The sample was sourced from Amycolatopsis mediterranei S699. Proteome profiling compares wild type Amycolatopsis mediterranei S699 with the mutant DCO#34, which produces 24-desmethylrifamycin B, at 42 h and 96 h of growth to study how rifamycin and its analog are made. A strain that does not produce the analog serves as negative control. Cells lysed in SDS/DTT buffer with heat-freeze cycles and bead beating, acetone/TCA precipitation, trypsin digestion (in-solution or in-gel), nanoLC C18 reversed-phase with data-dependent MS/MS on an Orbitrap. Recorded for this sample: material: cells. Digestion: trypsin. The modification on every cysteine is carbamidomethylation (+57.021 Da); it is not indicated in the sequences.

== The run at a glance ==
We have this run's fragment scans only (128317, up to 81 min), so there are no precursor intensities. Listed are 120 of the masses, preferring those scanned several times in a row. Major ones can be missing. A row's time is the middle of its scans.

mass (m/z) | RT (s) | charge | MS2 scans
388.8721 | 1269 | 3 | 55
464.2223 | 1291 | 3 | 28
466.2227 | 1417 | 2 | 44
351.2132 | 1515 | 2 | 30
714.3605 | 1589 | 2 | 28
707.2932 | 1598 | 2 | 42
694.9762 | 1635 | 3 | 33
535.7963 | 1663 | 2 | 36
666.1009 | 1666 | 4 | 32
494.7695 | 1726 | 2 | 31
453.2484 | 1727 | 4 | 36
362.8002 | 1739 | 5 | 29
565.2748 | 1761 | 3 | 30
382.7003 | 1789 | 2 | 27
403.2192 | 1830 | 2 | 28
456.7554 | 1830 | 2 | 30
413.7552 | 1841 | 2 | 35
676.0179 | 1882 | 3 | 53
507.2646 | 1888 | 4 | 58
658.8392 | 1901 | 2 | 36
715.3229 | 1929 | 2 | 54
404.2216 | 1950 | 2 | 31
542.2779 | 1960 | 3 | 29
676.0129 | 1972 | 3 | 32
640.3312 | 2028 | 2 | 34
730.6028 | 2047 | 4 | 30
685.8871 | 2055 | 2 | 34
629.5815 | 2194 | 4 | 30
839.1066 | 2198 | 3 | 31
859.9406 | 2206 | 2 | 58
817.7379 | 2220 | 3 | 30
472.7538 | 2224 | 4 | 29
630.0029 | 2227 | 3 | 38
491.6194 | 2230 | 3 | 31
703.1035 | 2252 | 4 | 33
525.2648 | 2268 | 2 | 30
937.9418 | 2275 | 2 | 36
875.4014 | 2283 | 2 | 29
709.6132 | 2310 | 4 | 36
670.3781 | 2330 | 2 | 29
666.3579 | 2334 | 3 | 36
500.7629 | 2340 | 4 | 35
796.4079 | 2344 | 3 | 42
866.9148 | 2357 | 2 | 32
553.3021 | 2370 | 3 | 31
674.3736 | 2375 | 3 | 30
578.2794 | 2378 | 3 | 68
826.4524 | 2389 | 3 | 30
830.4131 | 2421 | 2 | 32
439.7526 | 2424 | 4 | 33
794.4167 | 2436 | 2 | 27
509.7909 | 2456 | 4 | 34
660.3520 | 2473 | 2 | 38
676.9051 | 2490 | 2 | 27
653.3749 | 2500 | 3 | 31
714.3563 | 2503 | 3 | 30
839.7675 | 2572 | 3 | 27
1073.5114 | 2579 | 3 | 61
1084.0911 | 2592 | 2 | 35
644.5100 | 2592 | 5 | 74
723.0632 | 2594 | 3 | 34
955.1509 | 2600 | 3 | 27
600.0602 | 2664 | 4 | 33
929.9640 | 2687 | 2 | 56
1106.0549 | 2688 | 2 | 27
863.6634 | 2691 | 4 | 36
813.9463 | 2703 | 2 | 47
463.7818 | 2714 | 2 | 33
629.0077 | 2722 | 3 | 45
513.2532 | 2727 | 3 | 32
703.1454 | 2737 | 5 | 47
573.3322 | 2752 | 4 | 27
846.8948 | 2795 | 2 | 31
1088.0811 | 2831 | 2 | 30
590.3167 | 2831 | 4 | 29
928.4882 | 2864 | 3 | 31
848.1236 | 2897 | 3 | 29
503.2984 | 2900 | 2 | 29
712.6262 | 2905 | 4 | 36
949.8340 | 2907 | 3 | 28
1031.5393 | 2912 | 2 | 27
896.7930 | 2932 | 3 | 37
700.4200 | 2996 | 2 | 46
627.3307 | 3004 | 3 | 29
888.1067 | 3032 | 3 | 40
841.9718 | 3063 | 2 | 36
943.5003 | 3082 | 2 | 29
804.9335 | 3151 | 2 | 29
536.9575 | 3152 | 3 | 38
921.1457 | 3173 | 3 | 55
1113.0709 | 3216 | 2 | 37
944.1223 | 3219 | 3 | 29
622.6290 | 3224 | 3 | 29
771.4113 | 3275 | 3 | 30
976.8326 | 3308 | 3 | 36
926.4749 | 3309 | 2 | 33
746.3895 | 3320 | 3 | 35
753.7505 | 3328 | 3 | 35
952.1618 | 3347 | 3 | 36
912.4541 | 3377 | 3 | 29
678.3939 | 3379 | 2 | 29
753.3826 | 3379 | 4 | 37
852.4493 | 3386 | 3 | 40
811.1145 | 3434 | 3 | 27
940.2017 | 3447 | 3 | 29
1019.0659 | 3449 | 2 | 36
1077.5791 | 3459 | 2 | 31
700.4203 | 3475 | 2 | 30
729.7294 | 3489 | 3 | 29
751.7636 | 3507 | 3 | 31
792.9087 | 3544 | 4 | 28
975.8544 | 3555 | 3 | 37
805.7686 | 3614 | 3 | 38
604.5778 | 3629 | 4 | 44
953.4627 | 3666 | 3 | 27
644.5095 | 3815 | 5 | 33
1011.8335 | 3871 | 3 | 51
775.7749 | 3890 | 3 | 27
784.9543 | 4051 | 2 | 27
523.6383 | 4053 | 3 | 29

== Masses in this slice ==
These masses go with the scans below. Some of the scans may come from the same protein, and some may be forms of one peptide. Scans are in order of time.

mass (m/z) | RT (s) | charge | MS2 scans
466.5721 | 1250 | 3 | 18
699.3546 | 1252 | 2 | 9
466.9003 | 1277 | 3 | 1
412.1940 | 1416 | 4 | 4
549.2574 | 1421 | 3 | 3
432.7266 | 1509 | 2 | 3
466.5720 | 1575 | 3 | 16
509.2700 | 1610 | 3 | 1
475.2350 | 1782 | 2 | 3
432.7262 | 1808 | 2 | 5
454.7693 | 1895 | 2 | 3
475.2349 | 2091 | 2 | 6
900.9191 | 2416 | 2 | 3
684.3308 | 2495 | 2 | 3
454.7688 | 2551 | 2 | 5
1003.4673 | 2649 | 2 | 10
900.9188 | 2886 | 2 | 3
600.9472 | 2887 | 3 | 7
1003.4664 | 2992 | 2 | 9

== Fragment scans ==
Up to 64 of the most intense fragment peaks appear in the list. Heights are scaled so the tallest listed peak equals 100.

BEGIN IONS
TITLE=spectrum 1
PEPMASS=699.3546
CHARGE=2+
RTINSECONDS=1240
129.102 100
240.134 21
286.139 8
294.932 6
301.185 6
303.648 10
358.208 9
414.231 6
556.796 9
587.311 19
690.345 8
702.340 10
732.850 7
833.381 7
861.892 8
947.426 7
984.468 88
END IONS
Matched peaks:
301.185 → y(3)
358.208 → y(4)
587.311 → y(7)
702.340 → y(8)
984.468 → y(11)
286.139 → b(3)
414.231 → b(4)
129.102 → a(2)
690.345 → p-H2O++
Interpretation: VGEKPANDGTAGPGK (prob. 90%)
Source protein: Transcription elongation factor GreA (greA, A0A9R0P5M4)

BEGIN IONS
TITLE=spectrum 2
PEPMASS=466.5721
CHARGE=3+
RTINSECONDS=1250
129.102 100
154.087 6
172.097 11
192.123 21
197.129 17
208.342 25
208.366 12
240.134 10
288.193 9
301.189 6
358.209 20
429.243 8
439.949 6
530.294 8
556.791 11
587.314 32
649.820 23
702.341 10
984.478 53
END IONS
Same neutral mass as scan 1, in a different charge state and at about the same time. Shared peaks include that scan's y(3), y(4), y(7), y(8) and y(11).
Matched peaks:
301.189 → y(3)
358.209 → y(4)
429.243 → y(5)
530.294 → y(6)
587.314 → y(7)
702.341 → y(8)
984.478 → y(11)
556.791 → y(12)++
649.820 → y(14)++
129.102 → a(2)
Interpretation: VGEKPANDGTAGPGK (prob. 99%)
Source protein: Transcription elongation factor GreA (greA, A0A9R0P5M4)

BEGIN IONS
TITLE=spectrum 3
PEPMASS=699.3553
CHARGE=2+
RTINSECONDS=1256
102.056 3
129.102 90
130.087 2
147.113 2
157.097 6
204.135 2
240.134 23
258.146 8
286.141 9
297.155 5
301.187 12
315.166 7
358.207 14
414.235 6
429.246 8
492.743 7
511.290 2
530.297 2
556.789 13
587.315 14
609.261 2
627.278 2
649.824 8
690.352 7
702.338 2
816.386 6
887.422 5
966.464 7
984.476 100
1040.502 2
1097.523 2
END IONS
Same precursor as scan 1 and at about the same time. Shared peaks include scan 1's b(3), b(4), y(3), y(4), y(7), y(8) and y(11).
Matched peaks:
147.113 → y(1)
204.135 → y(2)
301.187 → y(3)
358.207 → y(4)
429.246 → y(5)
530.297 → y(6)
587.315 → y(7)
702.338 → y(8)
816.386 → y(9)
887.422 → y(10)
984.476 → y(11)
492.743 → y(11)++
556.789 → y(12)++
649.824 → y(14)++
157.097 → b(2)
286.141 → b(3)
414.235 → b(4)
511.290 → b(5)
1040.502 → b(11)
1097.523 → b(12)
130.087 → y(1)-NH3
966.464 → y(11)-H2O
129.102 → a(2)
258.146 → a(3)
690.352 → p-H2O++
297.155 → internal GEK-H2O
315.166 → internal GEK
102.056 → immonium E
Interpretation: VGEKPANDGTAGPGK (prob. 99%)
Source protein: Transcription elongation factor GreA (greA, A0A9R0P5M4)

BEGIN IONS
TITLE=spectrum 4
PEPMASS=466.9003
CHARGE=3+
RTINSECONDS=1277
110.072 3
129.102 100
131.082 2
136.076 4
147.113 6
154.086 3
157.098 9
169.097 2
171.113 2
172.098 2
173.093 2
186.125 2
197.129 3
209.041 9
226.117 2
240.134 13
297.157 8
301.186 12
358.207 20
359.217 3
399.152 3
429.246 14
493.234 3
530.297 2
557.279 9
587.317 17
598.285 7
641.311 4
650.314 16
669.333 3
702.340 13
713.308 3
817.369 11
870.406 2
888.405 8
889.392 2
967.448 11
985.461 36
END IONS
Against scan 3, the neutral mass is about 0.98 Da heavier. Shared peaks include that scan's b(2), y(1), y(3), y(4), y(5), y(6), y(7) and y(8). Shifted by that mass, divided by the ion's charge: that scan's y(9) to 817.369, y(10) to 888.405, y(11) to 985.461, y(11)++ to 493.234, y(12)++ to 557.279.
Matched peaks:
147.113 → y(1)
301.186 → y(3)
358.207 → y(4)
429.246 → y(5)
530.297 → y(6)
587.317 → y(7)
702.340 → y(8)
817.369 → y(9)
888.405 → y(10)
985.461 → y(11)
493.234 → y(11)++
557.279 → y(12)++
650.314 → y(14)++
157.098 → b(2)
598.285 → b(13)++
186.125 → y(2)-H2O
870.406 → y(10)-H2O
967.448 → y(11)-H2O
641.311 → y(14)-H2O++
129.102 → a(2)
169.097 → internal PA
173.093 → internal TA
399.152 → internal PAN[Deamidated]D
Interpretation: VGEKPAN[Deamidated]DGTAGPGK (prob. 99%)
Source protein: Transcription elongation factor GreA (greA, A0A9R0P5M4)

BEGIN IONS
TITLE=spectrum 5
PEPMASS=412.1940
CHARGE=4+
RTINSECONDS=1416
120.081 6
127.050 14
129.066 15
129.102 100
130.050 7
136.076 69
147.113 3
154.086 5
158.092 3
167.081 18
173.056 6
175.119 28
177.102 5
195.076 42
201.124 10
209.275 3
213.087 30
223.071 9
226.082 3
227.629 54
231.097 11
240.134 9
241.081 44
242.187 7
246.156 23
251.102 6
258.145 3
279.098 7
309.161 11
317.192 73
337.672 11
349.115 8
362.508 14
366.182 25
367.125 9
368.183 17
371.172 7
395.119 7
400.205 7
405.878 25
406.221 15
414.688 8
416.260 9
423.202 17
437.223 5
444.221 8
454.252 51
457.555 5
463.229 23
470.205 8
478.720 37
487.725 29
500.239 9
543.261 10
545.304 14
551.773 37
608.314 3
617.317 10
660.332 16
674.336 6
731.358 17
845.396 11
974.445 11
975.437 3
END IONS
Matched peaks:
175.119 → y(1)
246.156 → y(2)
317.192 → y(3)
454.252 → y(4)
227.629 → y(4)++
617.317 → y(5)
309.161 → y(5)++
674.336 → y(6)
337.672 → y(6)++
731.358 → y(7)
366.182 → y(7)++
845.396 → y(8)
423.202 → y(8)++
974.445 → y(9)
487.725 → y(9)++
551.773 → y(10)++
368.183 → y(10)+++
608.314 → y(11)++
405.878 → y(11)+++
444.221 → y(12)+++
463.229 → y(13)+++
158.092 → y(1)-NH3
437.223 → y(4)-NH3
414.688 → y(8)-NH3++
478.720 → y(9)-H2O++
543.261 → y(10)-NH3++
241.081 → b(2)-H2O
231.097 → a(2)
173.056 → internal GD
240.134 → internal KE-H2O
242.187 → internal LK
258.145 → internal KE
136.076 → immonium Y
Interpretation: EEGDLKENGGYHAAR (prob. 99%)
Source protein: Transcription elongation factor GreA (greA, A0A9R0P5M4)

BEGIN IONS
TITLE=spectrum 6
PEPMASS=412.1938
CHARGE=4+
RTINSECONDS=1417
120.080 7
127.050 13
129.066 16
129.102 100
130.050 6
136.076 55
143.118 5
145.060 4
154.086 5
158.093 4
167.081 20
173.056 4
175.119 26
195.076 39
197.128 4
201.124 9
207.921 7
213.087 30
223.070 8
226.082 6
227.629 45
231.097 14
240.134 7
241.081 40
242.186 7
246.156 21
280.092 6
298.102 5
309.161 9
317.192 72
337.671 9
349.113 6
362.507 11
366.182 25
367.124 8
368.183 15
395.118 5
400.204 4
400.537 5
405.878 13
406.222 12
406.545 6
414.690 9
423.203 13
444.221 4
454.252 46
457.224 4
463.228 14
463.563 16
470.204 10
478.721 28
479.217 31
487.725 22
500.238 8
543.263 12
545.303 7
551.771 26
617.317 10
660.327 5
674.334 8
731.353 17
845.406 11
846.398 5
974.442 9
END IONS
The same precursor as scan 5 and at about the same time. Shared peaks include scan 5's y(8)++, y(9), y(9)++, y(10)++, y(10)+++, y(11)+++, y(12)+++ and y(13)+++.
Matched peaks:
175.119 → y(1)
246.156 → y(2)
317.192 → y(3)
454.252 → y(4)
227.629 → y(4)++
617.317 → y(5)
309.161 → y(5)++
674.334 → y(6)
337.671 → y(6)++
731.353 → y(7)
366.182 → y(7)++
845.406 → y(8)
423.203 → y(8)++
974.442 → y(9)
487.725 → y(9)++
551.771 → y(10)++
368.183 → y(10)+++
405.878 → y(11)+++
444.221 → y(12)+++
463.228 → y(13)+++
158.093 → y(1)-NH3
414.690 → y(8)-NH3++
478.721 → y(9)-H2O++
543.263 → y(10)-NH3++
241.081 → b(2)-H2O
298.102 → b(3)-H2O
231.097 → a(2)
145.060 → internal GD-CO
173.056 → internal GD
242.186 → internal LK
136.076 → immonium Y
463.563 → y(13)+++ iso1
Interpretation: EEGDLKENGGYHAAR (prob. 99%)
Source protein: Transcription elongation factor GreA (greA, A0A9R0P5M4)

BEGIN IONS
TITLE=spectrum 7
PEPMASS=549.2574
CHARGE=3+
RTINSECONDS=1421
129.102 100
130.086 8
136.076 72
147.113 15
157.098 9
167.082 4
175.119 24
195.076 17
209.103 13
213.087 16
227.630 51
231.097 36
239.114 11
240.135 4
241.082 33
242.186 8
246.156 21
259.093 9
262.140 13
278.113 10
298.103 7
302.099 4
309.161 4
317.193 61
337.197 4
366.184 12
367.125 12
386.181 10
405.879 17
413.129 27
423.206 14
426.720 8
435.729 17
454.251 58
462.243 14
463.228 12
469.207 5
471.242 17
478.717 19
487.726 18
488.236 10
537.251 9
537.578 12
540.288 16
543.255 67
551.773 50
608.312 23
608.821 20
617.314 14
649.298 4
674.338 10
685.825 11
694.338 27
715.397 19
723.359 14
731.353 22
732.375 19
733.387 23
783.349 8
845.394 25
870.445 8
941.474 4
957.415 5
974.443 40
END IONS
Same neutral mass as scan 5, in a different charge state and at about the same time. Shared peaks include scan 5's y(7)++, y(8), y(8)++, y(9), y(9)++, y(10)++, y(11)++ and y(13)+++.
Matched peaks:
175.119 → y(1)
246.156 → y(2)
317.193 → y(3)
454.251 → y(4)
227.630 → y(4)++
617.314 → y(5)
309.161 → y(5)++
674.338 → y(6)
731.353 → y(7)
366.184 → y(7)++
845.394 → y(8)
423.206 → y(8)++
974.443 → y(9)
487.726 → y(9)++
551.773 → y(10)++
608.312 → y(11)++
694.338 → y(13)++
463.228 → y(13)+++
259.093 → b(2)
957.415 → y(9)-NH3
478.717 → y(9)-H2O++
685.825 → y(13)-NH3++
241.082 → b(2)-H2O
298.103 → b(3)-H2O
413.129 → b(4)-H2O
783.349 → b(7)-H2O
231.097 → a(2)
543.255 → p-H2O+++
209.103 → internal HA
242.186 → internal LK
278.113 → internal GGY
302.099 → internal EGD
136.076 → immonium Y
Interpretation: EEGDLKENGGYHAAR (prob. 99%)
Source protein: Transcription elongation factor GreA (greA, A0A9R0P5M4)

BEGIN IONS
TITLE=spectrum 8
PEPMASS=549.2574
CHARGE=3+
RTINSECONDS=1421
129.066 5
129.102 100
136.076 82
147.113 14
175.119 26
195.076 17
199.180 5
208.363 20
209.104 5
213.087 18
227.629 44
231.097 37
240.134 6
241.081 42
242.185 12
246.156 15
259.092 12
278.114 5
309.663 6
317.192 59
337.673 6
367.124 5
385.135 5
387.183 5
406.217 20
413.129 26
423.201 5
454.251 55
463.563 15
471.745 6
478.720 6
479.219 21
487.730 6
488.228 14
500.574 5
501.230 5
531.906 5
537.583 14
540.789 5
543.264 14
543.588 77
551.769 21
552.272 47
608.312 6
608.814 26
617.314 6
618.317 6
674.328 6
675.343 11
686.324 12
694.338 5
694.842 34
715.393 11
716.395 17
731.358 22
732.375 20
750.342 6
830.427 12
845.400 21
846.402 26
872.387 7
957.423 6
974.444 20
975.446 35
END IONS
The same precursor as scan 7 and at about the same time. Recurring here: scan 7's y(7), y(8), y(8)++, y(9), y(9)++, y(10)++, y(11)++ and y(13)++.
Matched peaks:
175.119 → y(1)
246.156 → y(2)
317.192 → y(3)
454.251 → y(4)
227.629 → y(4)++
617.314 → y(5)
337.673 → y(6)++
731.358 → y(7)
845.400 → y(8)
423.201 → y(8)++
974.444 → y(9)
487.730 → y(9)++
551.769 → y(10)++
608.312 → y(11)++
694.338 → y(13)++
259.092 → b(2)
957.423 → y(9)-NH3
478.720 → y(9)-H2O++
750.342 → y(14)-NH3++
241.081 → b(2)-H2O
413.129 → b(4)-H2O
231.097 → a(2)
209.104 → internal HA
242.185 → internal LK
278.114 → internal GGY
136.076 → immonium Y
Interpretation: EEGDLKENGGYHAAR (prob. 99%)
Source protein: Transcription elongation factor GreA (greA, A0A9R0P5M4)

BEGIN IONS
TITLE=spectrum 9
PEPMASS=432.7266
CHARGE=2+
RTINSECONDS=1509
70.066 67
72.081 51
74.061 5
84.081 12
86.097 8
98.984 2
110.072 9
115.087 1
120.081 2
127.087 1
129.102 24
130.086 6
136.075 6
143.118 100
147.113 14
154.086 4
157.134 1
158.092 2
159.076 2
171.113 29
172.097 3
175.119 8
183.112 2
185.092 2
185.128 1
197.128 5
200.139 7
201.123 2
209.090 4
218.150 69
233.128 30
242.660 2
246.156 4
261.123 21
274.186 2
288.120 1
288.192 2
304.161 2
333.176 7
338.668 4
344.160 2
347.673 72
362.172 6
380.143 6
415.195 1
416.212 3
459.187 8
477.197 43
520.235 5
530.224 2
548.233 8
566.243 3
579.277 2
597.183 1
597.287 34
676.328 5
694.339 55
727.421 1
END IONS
Matched peaks:
147.113 → y(1)
218.150 → y(2)
333.176 → y(3)
597.287 → y(5)
694.339 → y(6)
347.673 → y(6)++
171.113 → b(2)
129.102 → y(1)-H2O
130.086 → y(1)-NH3
200.139 → y(2)-H2O
201.123 → y(2)-NH3
416.212 → y(4)-H2O
579.277 → y(5)-H2O
676.328 → y(6)-H2O
338.668 → y(6)-H2O++
143.118 → a(2)
197.128 → internal VP
233.128 → internal PY-CO
261.123 → internal PY
288.120 → internal TDA
344.160 → internal PYT-H2O
362.172 → internal PYT
380.143 → internal YTD
477.197 → internal PYTD
548.233 → internal PYTDA
70.066 → immonium P
72.081 → immonium V
74.061 → immonium T
84.081 → immonium K-NH3
136.075 → immonium Y
Interpretation: AVPYTDAK (prob. 85%)
Source protein: Transcription elongation factor GreA (greA, A0A9R0P5M4)

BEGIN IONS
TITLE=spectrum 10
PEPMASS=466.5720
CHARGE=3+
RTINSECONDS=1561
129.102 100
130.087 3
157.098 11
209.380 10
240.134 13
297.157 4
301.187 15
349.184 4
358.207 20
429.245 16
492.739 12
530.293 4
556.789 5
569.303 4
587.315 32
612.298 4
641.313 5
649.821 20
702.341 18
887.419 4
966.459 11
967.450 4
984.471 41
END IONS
Same precursor as scan 2, but 5 min later. Recurring here: that scan's y(4), y(5), y(6), y(7), y(8), y(11), y(12)++ and y(14)++.
Matched peaks:
301.187 → y(3)
358.207 → y(4)
429.245 → y(5)
530.293 → y(6)
587.315 → y(7)
702.341 → y(8)
887.419 → y(10)
984.471 → y(11)
492.739 → y(11)++
556.789 → y(12)++
649.821 → y(14)++
157.098 → b(2)
130.087 → y(1)-NH3
569.303 → y(7)-H2O
966.459 → y(11)-H2O
967.450 → y(11)-NH3
612.298 → y(13)-H2O++
641.313 → y(14)-NH3++
129.102 → a(2)
Interpretation: VGEKPANDGTAGPGK (prob. 99%)
Source protein: Transcription elongation factor GreA (greA, A0A9R0P5M4)

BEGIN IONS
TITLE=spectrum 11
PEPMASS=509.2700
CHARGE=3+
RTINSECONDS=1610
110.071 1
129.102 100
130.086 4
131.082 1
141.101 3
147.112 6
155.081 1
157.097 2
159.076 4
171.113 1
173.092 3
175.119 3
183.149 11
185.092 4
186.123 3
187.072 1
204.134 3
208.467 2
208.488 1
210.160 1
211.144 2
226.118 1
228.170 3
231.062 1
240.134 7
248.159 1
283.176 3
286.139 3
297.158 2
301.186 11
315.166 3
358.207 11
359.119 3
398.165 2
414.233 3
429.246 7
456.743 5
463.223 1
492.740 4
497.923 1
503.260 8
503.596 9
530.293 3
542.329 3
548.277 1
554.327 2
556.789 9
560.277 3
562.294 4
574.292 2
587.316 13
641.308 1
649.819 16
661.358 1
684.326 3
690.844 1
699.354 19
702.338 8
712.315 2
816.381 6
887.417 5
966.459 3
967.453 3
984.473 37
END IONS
Relative to scan 3, this peptide measures about 128.09 Da heavier. Shared peaks include scan 3's y(7), y(8), y(9), y(10), y(11), y(11)++, y(12)++ and y(14)++. Moved by the same mass: that scan's b(3) to 414.233 (b(4) here), b(4) to 542.329 (b(5) here).
Matched peaks:
147.112 → y(1)
204.134 → y(2)
301.186 → y(3)
358.207 → y(4)
429.246 → y(5)
530.293 → y(6)
587.316 → y(7)
702.338 → y(8)
816.381 → y(9)
887.417 → y(10)
984.473 → y(11)
492.740 → y(11)++
556.789 → y(12)++
649.819 → y(14)++
699.354 → y(15)++
228.170 → b(2)
414.233 → b(4)
542.329 → b(5)
129.102 → y(1)-H2O
130.086 → y(1)-NH3
186.123 → y(2)-H2O
283.176 → y(3)-H2O
684.326 → y(8)-H2O
966.459 → y(11)-H2O
967.453 → y(11)-NH3
548.277 → y(12)-NH3++
641.308 → y(14)-NH3++
690.844 → y(15)-NH3++
210.160 → b(2)-H2O
211.144 → b(2)-NH3
503.260 → p-H2O+++
503.596 → p-NH3+++
131.082 → internal GT-CO
155.081 → internal GP
157.097 → internal VG
159.076 → internal GT
173.092 → internal TA
187.072 → internal GE
226.118 → internal AGP
286.139 → internal VGE
297.158 → internal GEK-H2O
315.166 → internal GEK
398.165 → internal PAND
Interpretation: KVGEKPANDGTAGPGK (prob. 99%)
Source protein: Transcription elongation factor GreA (greA, A0A9R0P5M4)

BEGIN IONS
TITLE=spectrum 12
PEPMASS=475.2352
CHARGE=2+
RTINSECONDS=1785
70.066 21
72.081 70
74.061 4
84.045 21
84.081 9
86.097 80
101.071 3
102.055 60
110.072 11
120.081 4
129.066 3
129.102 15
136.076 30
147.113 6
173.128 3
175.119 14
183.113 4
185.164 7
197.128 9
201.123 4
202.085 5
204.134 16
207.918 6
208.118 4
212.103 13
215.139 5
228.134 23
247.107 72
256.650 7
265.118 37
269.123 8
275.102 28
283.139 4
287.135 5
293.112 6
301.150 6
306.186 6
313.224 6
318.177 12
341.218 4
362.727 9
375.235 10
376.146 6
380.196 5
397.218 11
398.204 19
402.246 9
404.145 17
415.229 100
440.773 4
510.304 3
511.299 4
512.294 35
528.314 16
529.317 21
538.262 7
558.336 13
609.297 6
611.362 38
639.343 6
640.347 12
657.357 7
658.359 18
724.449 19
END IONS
Matched peaks:
147.113 → y(1)
204.134 → y(2)
318.177 → y(3)
415.229 → y(4)
208.118 → y(4)++
528.314 → y(5)
657.357 → y(6)
293.112 → b(2)
129.102 → y(1)-H2O
301.150 → y(3)-NH3
397.218 → y(4)-H2O
398.204 → y(4)-NH3
639.343 → y(6)-H2O
275.102 → b(2)-H2O
404.145 → b(3)-H2O
102.055 → a(1)
265.118 → a(2)
212.103 → internal PN
269.123 → internal PNG
70.066 → immonium P
84.045 → immonium E-H2O
84.081 → immonium K-NH3
86.097 → immonium L/I
136.076 → immonium Y
Interpretation: EYELPNGK (prob. 99%)
Source protein: Transcription elongation factor GreA (greA, A0A9R0P5M4)

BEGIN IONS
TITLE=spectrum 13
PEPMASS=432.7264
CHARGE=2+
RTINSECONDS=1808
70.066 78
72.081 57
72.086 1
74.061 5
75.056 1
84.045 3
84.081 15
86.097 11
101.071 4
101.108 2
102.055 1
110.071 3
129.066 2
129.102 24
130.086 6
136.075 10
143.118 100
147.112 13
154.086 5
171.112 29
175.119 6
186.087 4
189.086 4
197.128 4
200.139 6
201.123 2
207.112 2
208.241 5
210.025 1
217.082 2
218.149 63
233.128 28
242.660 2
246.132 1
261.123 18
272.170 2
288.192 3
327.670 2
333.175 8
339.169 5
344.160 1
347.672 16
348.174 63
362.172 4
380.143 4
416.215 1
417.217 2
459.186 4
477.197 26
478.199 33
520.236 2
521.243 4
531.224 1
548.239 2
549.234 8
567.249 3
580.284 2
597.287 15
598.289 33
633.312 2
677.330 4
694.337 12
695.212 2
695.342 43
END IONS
Same precursor as scan 9, but 5 min later. Recurring here: that scan's b(2), y(1), y(2), y(3), y(5), y(6) and y(6)++.
Matched peaks:
147.112 → y(1)
218.149 → y(2)
333.175 → y(3)
597.287 → y(5)
694.337 → y(6)
347.672 → y(6)++
171.112 → b(2)
129.102 → y(1)-H2O
130.086 → y(1)-NH3
200.139 → y(2)-H2O
201.123 → y(2)-NH3
416.215 → y(4)-H2O
143.118 → a(2)
189.086 → internal TD-CO
197.128 → internal VP
217.082 → internal TD
233.128 → internal PY-CO
261.123 → internal PY
344.160 → internal PYT-H2O
362.172 → internal PYT
380.143 → internal YTD
477.197 → internal PYTD
70.066 → immonium P
72.081 → immonium V
74.061 → immonium T
84.081 → immonium K-NH3
101.108 → immonium K
136.075 → immonium Y
Interpretation: AVPYTDAK (prob. 80%)
Source protein: Transcription elongation factor GreA (greA, A0A9R0P5M4), if the peptide is right

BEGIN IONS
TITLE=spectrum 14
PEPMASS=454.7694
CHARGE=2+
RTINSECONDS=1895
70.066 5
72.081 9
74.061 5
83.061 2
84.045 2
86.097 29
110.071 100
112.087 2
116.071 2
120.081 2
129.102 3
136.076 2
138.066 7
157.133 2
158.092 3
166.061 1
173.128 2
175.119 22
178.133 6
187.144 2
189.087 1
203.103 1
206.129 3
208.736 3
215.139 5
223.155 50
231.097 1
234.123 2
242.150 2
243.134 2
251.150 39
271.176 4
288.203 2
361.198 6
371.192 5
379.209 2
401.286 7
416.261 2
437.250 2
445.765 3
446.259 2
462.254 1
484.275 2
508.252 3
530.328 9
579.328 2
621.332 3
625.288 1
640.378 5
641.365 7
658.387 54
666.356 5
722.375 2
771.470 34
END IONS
Matched peaks:
175.119 → y(1)
288.203 → y(2)
401.286 → y(3)
530.328 → y(4)
658.387 → y(5)
771.470 → y(6)
251.150 → b(2)
379.209 → b(3)
508.252 → b(4)
621.332 → b(5)
158.092 → y(1)-NH3
271.176 → y(2)-NH3
640.378 → y(5)-H2O
641.365 → y(5)-NH3
361.198 → b(3)-H2O
223.155 → a(2)
445.765 → p-H2O++
446.259 → p-NH3++
215.139 → internal EL-CO
242.150 → internal LQ
243.134 → internal EL
371.192 → internal LQE
484.275 → internal LQEL
84.045 → immonium E-H2O
86.097 → immonium L/I
110.071 → immonium H
112.087 → immonium R-NH3
Interpretation: HLQELLR (prob. 99%)
Source protein: Transcription elongation factor GreA (greA, A0A9R0P5M4)

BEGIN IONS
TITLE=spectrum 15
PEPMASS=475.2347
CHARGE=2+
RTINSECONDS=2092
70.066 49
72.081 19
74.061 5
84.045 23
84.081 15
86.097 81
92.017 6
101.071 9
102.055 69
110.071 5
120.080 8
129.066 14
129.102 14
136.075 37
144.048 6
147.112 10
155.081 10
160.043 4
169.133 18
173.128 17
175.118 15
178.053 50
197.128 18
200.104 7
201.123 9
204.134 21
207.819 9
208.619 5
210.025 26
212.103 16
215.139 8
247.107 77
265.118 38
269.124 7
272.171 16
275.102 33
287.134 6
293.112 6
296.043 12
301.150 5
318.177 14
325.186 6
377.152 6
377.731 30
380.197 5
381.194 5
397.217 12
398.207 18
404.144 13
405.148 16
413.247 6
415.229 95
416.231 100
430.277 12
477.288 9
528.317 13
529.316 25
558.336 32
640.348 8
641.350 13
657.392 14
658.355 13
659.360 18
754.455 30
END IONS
Same precursor as scan 12, but 5 min later. Recurring here: that scan's b(2), y(1), y(2), y(3), y(4) and y(5).
Matched peaks:
147.112 → y(1)
204.134 → y(2)
318.177 → y(3)
415.229 → y(4)
528.317 → y(5)
293.112 → b(2)
129.102 → y(1)-H2O
301.150 → y(3)-NH3
397.217 → y(4)-H2O
275.102 → b(2)-H2O
404.144 → b(3)-H2O
102.055 → a(1)
265.118 → a(2)
269.124 → internal PNG
325.186 → internal LPN
70.066 → immonium P
84.045 → immonium E-H2O
84.081 → immonium K-NH3
86.097 → immonium L/I
136.075 → immonium Y
Interpretation: EYELPNGK (prob. 99%)
Source protein: Transcription elongation factor GreA (greA, A0A9R0P5M4)

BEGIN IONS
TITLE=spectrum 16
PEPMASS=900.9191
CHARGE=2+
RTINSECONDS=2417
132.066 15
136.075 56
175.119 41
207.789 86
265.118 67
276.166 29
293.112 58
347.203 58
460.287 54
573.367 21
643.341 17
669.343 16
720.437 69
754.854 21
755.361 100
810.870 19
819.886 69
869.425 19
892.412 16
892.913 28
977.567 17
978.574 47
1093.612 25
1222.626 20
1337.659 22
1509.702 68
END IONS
Matched peaks:
175.119 → y(1)
276.166 → y(2)
347.203 → y(3)
460.287 → y(4)
573.367 → y(5)
720.437 → y(6)
977.567 → y(8)
754.854 → y(13)++
293.112 → b(2)
810.870 → y(14)-NH3++
265.118 → a(2)
892.412 → p-NH3++
136.075 → immonium Y
892.913 → p-NH3++ iso1
Interpretation: YEGDDEDEKFLLATR (prob. 99%)
Source protein: Transcription elongation factor GreA (greA, A0A9R0P5M4)

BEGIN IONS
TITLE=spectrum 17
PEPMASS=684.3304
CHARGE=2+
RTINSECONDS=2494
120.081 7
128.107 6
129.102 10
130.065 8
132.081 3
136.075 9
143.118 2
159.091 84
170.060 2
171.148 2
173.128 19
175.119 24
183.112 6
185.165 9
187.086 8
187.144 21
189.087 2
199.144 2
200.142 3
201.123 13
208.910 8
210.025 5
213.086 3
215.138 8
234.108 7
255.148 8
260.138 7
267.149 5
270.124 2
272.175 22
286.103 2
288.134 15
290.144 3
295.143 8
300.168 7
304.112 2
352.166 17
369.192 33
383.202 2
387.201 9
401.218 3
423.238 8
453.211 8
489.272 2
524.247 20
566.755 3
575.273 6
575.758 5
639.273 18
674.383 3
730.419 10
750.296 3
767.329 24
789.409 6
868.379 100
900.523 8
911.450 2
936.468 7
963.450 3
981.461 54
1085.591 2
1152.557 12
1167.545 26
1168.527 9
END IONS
Matched peaks:
175.119 → y(1)
290.144 → y(2)
453.211 → y(3)
524.247 → y(4)
639.273 → y(5)
767.329 → y(6)
868.379 → y(7)
981.461 → y(8)
1167.545 → y(9)
201.123 → b(2)
387.201 → b(3)
750.296 → y(6)-NH3
963.450 → y(8)-H2O
575.273 → y(9)-H2O++
575.758 → y(9)-NH3++
183.112 → b(2)-H2O
369.192 → b(3)-H2O
173.128 → a(2)
187.144 → internal LT-CO
215.138 → internal LT
260.138 → internal TW-CO
270.124 → internal TW-H2O
272.175 → internal WL-CO
288.134 → internal TW
300.168 → internal WL
401.218 → internal TWL
136.075 → immonium Y
159.091 → immonium W
Interpretation: VTWLTQDAYDR (prob. 99%)
Source protein: Transcription elongation factor GreA (greA, A0A9R0P5M4)

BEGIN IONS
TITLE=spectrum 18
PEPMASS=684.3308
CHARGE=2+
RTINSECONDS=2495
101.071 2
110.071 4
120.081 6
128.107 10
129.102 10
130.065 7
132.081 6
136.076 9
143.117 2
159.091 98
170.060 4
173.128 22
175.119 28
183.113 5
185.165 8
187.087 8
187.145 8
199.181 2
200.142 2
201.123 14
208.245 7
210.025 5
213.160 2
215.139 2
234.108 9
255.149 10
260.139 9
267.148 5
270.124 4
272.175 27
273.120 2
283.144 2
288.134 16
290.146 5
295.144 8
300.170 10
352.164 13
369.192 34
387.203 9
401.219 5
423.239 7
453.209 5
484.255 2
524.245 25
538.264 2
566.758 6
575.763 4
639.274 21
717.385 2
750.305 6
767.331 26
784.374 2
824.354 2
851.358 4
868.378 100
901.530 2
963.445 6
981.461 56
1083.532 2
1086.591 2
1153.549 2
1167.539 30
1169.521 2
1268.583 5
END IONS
Same precursor as scan 17 and at about the same time. Shared peaks include scan 17's y(2), y(3), y(4), y(5), y(6), y(7), y(8) and y(9).
Matched peaks:
175.119 → y(1)
290.146 → y(2)
453.209 → y(3)
524.245 → y(4)
639.274 → y(5)
767.331 → y(6)
868.378 → y(7)
981.461 → y(8)
1167.539 → y(9)
1268.583 → y(10)
201.123 → b(2)
387.203 → b(3)
273.120 → y(2)-NH3
750.305 → y(6)-NH3
851.358 → y(7)-NH3
963.445 → y(8)-H2O
575.763 → y(9)-NH3++
183.113 → b(2)-H2O
369.192 → b(3)-H2O
173.128 → a(2)
187.145 → internal LT-CO
215.139 → internal LT
260.139 → internal TW-CO
270.124 → internal TW-H2O
272.175 → internal WL-CO
288.134 → internal TW
300.170 → internal WL
401.219 → internal TWL
101.071 → immonium Q
136.076 → immonium Y
159.091 → immonium W
Interpretation: VTWLTQDAYDR (prob. 99%)
Source protein: Transcription elongation factor GreA (greA, A0A9R0P5M4)

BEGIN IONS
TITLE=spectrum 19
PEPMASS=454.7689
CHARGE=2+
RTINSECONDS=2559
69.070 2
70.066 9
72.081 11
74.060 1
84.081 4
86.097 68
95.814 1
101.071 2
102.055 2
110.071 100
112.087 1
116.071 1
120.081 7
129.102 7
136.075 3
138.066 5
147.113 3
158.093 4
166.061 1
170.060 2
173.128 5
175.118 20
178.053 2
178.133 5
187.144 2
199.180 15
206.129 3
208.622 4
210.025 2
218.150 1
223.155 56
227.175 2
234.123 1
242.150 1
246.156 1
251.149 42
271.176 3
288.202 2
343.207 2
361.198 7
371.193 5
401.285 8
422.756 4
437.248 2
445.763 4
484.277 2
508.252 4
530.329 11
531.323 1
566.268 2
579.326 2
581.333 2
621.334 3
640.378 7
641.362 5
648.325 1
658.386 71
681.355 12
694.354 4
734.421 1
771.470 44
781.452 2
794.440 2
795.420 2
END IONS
Same precursor as scan 14, but 11 min later. The peaks in common include scan 14's b(4), b(5), y(1), y(2), y(3), y(4), y(5) and y(6).
Matched peaks:
175.118 → y(1)
288.202 → y(2)
401.285 → y(3)
530.329 → y(4)
658.386 → y(5)
771.470 → y(6)
251.149 → b(2)
508.252 → b(4)
621.334 → b(5)
734.421 → b(6)
158.093 → y(1)-NH3
271.176 → y(2)-NH3
640.378 → y(5)-H2O
641.362 → y(5)-NH3
361.198 → b(3)-H2O
223.155 → a(2)
445.763 → p-H2O++
199.180 → internal LL-CO
227.175 → internal LL
242.150 → internal LQ
371.193 → internal LQE
484.277 → internal LQEL
86.097 → immonium L/I
101.071 → immonium Q
102.055 → immonium E
110.071 → immonium H
112.087 → immonium R-NH3
Interpretation: HLQELLR (prob. 99%)
Source protein: Transcription elongation factor GreA (greA, A0A9R0P5M4)

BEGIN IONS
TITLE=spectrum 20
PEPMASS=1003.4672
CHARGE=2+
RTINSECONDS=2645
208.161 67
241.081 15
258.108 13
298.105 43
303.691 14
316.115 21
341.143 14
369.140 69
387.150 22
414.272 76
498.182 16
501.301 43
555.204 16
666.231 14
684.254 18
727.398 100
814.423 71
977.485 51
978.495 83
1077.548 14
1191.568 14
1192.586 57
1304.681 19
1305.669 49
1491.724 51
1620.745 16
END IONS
Matched peaks:
414.272 → y(4)
501.301 → y(5)
727.398 → y(7)
814.423 → y(8)
977.485 → y(9)
1191.568 → y(11)
1304.681 → y(12)
316.115 → b(3)
387.150 → b(4)
241.081 → b(2)-H2O
298.105 → b(3)-H2O
369.140 → b(4)-H2O
498.182 → b(5)-H2O
555.204 → b(6)-H2O
684.254 → b(7)-H2O
258.108 → internal EGA
Interpretation: EEGAEGELDVYSPESPLGK (prob. 99%)
Source protein: Transcription elongation factor GreA (greA, A0A9R0P5M4)

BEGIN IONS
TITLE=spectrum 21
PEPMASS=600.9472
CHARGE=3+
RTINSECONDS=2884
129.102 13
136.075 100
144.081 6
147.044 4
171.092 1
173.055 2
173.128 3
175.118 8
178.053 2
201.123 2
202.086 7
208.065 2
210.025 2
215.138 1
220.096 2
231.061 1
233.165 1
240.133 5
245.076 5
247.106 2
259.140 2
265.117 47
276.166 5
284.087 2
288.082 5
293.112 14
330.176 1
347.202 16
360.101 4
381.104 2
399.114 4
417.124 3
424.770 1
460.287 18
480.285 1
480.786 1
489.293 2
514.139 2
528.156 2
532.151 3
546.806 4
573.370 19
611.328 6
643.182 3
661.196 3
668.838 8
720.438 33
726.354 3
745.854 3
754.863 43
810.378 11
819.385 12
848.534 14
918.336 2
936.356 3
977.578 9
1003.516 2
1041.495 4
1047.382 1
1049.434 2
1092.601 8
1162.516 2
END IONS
The same neutral mass as scan 16, in a different charge state, but 8 min later. Shared peaks include that scan's y(1), y(2), y(3), y(4), y(5), y(6), y(8) and y(13)++.
Matched peaks:
175.118 → y(1)
276.166 → y(2)
347.202 → y(3)
460.287 → y(4)
573.370 → y(5)
720.438 → y(6)
848.534 → y(7)
424.770 → y(7)++
977.578 → y(8)
489.293 → y(8)++
1092.601 → y(9)
546.806 → y(9)++
611.328 → y(10)++
668.838 → y(11)++
726.354 → y(12)++
754.863 → y(13)++
819.385 → y(14)++
293.112 → b(2)
259.140 → y(2)-NH3
330.176 → y(3)-NH3
480.285 → y(8)-H2O++
745.854 → y(13)-H2O++
810.378 → y(14)-H2O++
265.117 → a(2)
173.055 → internal GD
231.061 → internal DD
245.076 → internal DE
288.082 → internal GDD
360.101 → internal DDE
417.124 → internal EGDD
136.075 → immonium Y
480.786 → y(8)-H2O++ iso1
Interpretation: YEGDDEDEKFLLATR (prob. 99%)
Source protein: Transcription elongation factor GreA (greA, A0A9R0P5M4)

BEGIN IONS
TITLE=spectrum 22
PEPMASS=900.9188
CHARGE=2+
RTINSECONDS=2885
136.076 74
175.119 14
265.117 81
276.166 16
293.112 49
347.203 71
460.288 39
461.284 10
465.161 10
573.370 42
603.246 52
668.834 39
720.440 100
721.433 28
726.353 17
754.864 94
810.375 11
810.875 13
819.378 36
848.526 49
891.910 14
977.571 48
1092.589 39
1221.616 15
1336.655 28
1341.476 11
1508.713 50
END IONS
Same precursor as scan 16, but 8 min later. Shared peaks include scan 16's y(1), y(2), y(3), y(4), y(5), y(6), y(8) and y(13)++.
Matched peaks:
175.119 → y(1)
276.166 → y(2)
347.203 → y(3)
460.288 → y(4)
573.370 → y(5)
720.440 → y(6)
848.526 → y(7)
977.571 → y(8)
1092.589 → y(9)
1336.655 → y(11)
668.834 → y(11)++
726.353 → y(12)++
1508.713 → y(13)
754.864 → y(13)++
819.378 → y(14)++
293.112 → b(2)
465.161 → b(4)
810.375 → y(14)-H2O++
810.875 → y(14)-NH3++
265.117 → a(2)
891.910 → p-H2O++
136.076 → immonium Y
Interpretation: YEGDDEDEKFLLATR (prob. 99%)
Source protein: Transcription elongation factor GreA (greA, A0A9R0P5M4)

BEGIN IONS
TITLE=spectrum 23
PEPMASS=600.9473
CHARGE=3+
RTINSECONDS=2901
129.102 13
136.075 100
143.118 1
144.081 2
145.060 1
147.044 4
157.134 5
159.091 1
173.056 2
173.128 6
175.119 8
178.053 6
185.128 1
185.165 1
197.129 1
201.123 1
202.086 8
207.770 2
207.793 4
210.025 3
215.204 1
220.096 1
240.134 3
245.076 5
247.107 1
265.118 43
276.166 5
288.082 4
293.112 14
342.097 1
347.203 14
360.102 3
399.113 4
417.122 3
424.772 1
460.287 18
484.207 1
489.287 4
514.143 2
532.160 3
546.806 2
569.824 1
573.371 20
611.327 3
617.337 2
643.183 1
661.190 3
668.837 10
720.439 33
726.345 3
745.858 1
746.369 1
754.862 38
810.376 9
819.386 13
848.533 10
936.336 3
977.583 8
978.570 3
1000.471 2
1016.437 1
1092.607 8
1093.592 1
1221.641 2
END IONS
Same precursor as scan 21 and at about the same time. Shared peaks include that scan's y(8), y(8)++, y(9), y(9)++, y(10)++, y(11)++, y(13)++ and y(14)++.
Matched peaks:
175.119 → y(1)
276.166 → y(2)
347.203 → y(3)
460.287 → y(4)
573.371 → y(5)
720.439 → y(6)
848.533 → y(7)
424.772 → y(7)++
977.583 → y(8)
489.287 → y(8)++
1092.607 → y(9)
546.806 → y(9)++
1221.641 → y(10)
611.327 → y(10)++
668.837 → y(11)++
754.862 → y(13)++
819.386 → y(14)++
293.112 → b(2)
745.858 → y(13)-H2O++
810.376 → y(14)-H2O++
265.118 → a(2)
145.060 → internal GD-CO
157.134 → internal LA-CO
173.056 → internal GD
185.128 → internal LA
245.076 → internal DE
288.082 → internal GDD
360.102 → internal DDE
417.122 → internal EGDD
136.075 → immonium Y
Interpretation: YEGDDEDEKFLLATR (prob. 99%)
Source protein: Transcription elongation factor GreA (greA, A0A9R0P5M4)

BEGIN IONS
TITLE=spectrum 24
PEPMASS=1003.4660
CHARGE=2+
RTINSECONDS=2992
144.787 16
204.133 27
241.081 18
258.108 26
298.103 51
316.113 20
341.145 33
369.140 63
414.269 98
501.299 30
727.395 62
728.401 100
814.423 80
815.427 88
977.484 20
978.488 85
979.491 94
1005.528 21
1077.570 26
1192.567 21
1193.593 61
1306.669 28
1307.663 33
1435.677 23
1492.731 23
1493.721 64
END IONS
The same precursor as scan 20, but 6 min later. The peaks in common include that scan's b(3), y(4), y(5), y(7), y(8) and y(9).
Matched peaks:
204.133 → y(2)
414.269 → y(4)
501.299 → y(5)
727.395 → y(7)
814.423 → y(8)
977.484 → y(9)
316.113 → b(3)
241.081 → b(2)-H2O
298.103 → b(3)-H2O
369.140 → b(4)-H2O
258.108 → internal EGA
Interpretation: EEGAEGELDVYSPESPLGK (prob. 90%)
Source protein: Transcription elongation factor GreA (greA, A0A9R0P5M4)

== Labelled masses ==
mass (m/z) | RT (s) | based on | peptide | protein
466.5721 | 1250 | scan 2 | VGEKPANDGTAGPGK | greA
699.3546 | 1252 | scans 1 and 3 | VGEKPANDGTAGPGK | greA
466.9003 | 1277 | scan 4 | VGEKPAN[Deamidated]DGTAGPGK | greA
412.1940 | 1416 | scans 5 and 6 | EEGDLKENGGYHAAR | greA
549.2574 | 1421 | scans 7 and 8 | EEGDLKENGGYHAAR | greA
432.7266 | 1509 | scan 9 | AVPYTDAK | greA
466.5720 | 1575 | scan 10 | VGEKPANDGTAGPGK | greA
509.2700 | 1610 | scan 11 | KVGEKPANDGTAGPGK | greA
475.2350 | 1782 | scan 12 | EYELPNGK | greA
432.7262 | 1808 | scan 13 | AVPYTDAK (uncertain) | greA, if the peptide is right
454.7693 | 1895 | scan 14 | HLQELLR | greA
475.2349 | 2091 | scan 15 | EYELPNGK | greA
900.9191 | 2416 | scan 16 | YEGDDEDEKFLLATR | greA
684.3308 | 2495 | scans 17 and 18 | VTWLTQDAYDR | greA
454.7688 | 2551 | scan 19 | HLQELLR | greA
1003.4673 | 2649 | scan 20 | EEGAEGELDVYSPESPLGK | greA
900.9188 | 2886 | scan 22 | YEGDDEDEKFLLATR | greA
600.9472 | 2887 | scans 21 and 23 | YEGDDEDEKFLLATR | greA
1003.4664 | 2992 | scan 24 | EEGAEGELDVYSPESPLGK | greA

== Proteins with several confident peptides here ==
- Scans 1, 2, 3, 4, 5, 6, 7, 8, 9, 10, 11, 12, 14, 15, 16, 17, 18, 19, 20, 21, 22, 23 and 24: 9 peptides of Transcription elongation factor GreA (greA, A0A9R0P5M4). These scans cover residues 9-19, 43-57, 69-75, 78-93, 99-132, 144-151 and 160-167 of its 167 residues. Scan 13 may belong here too.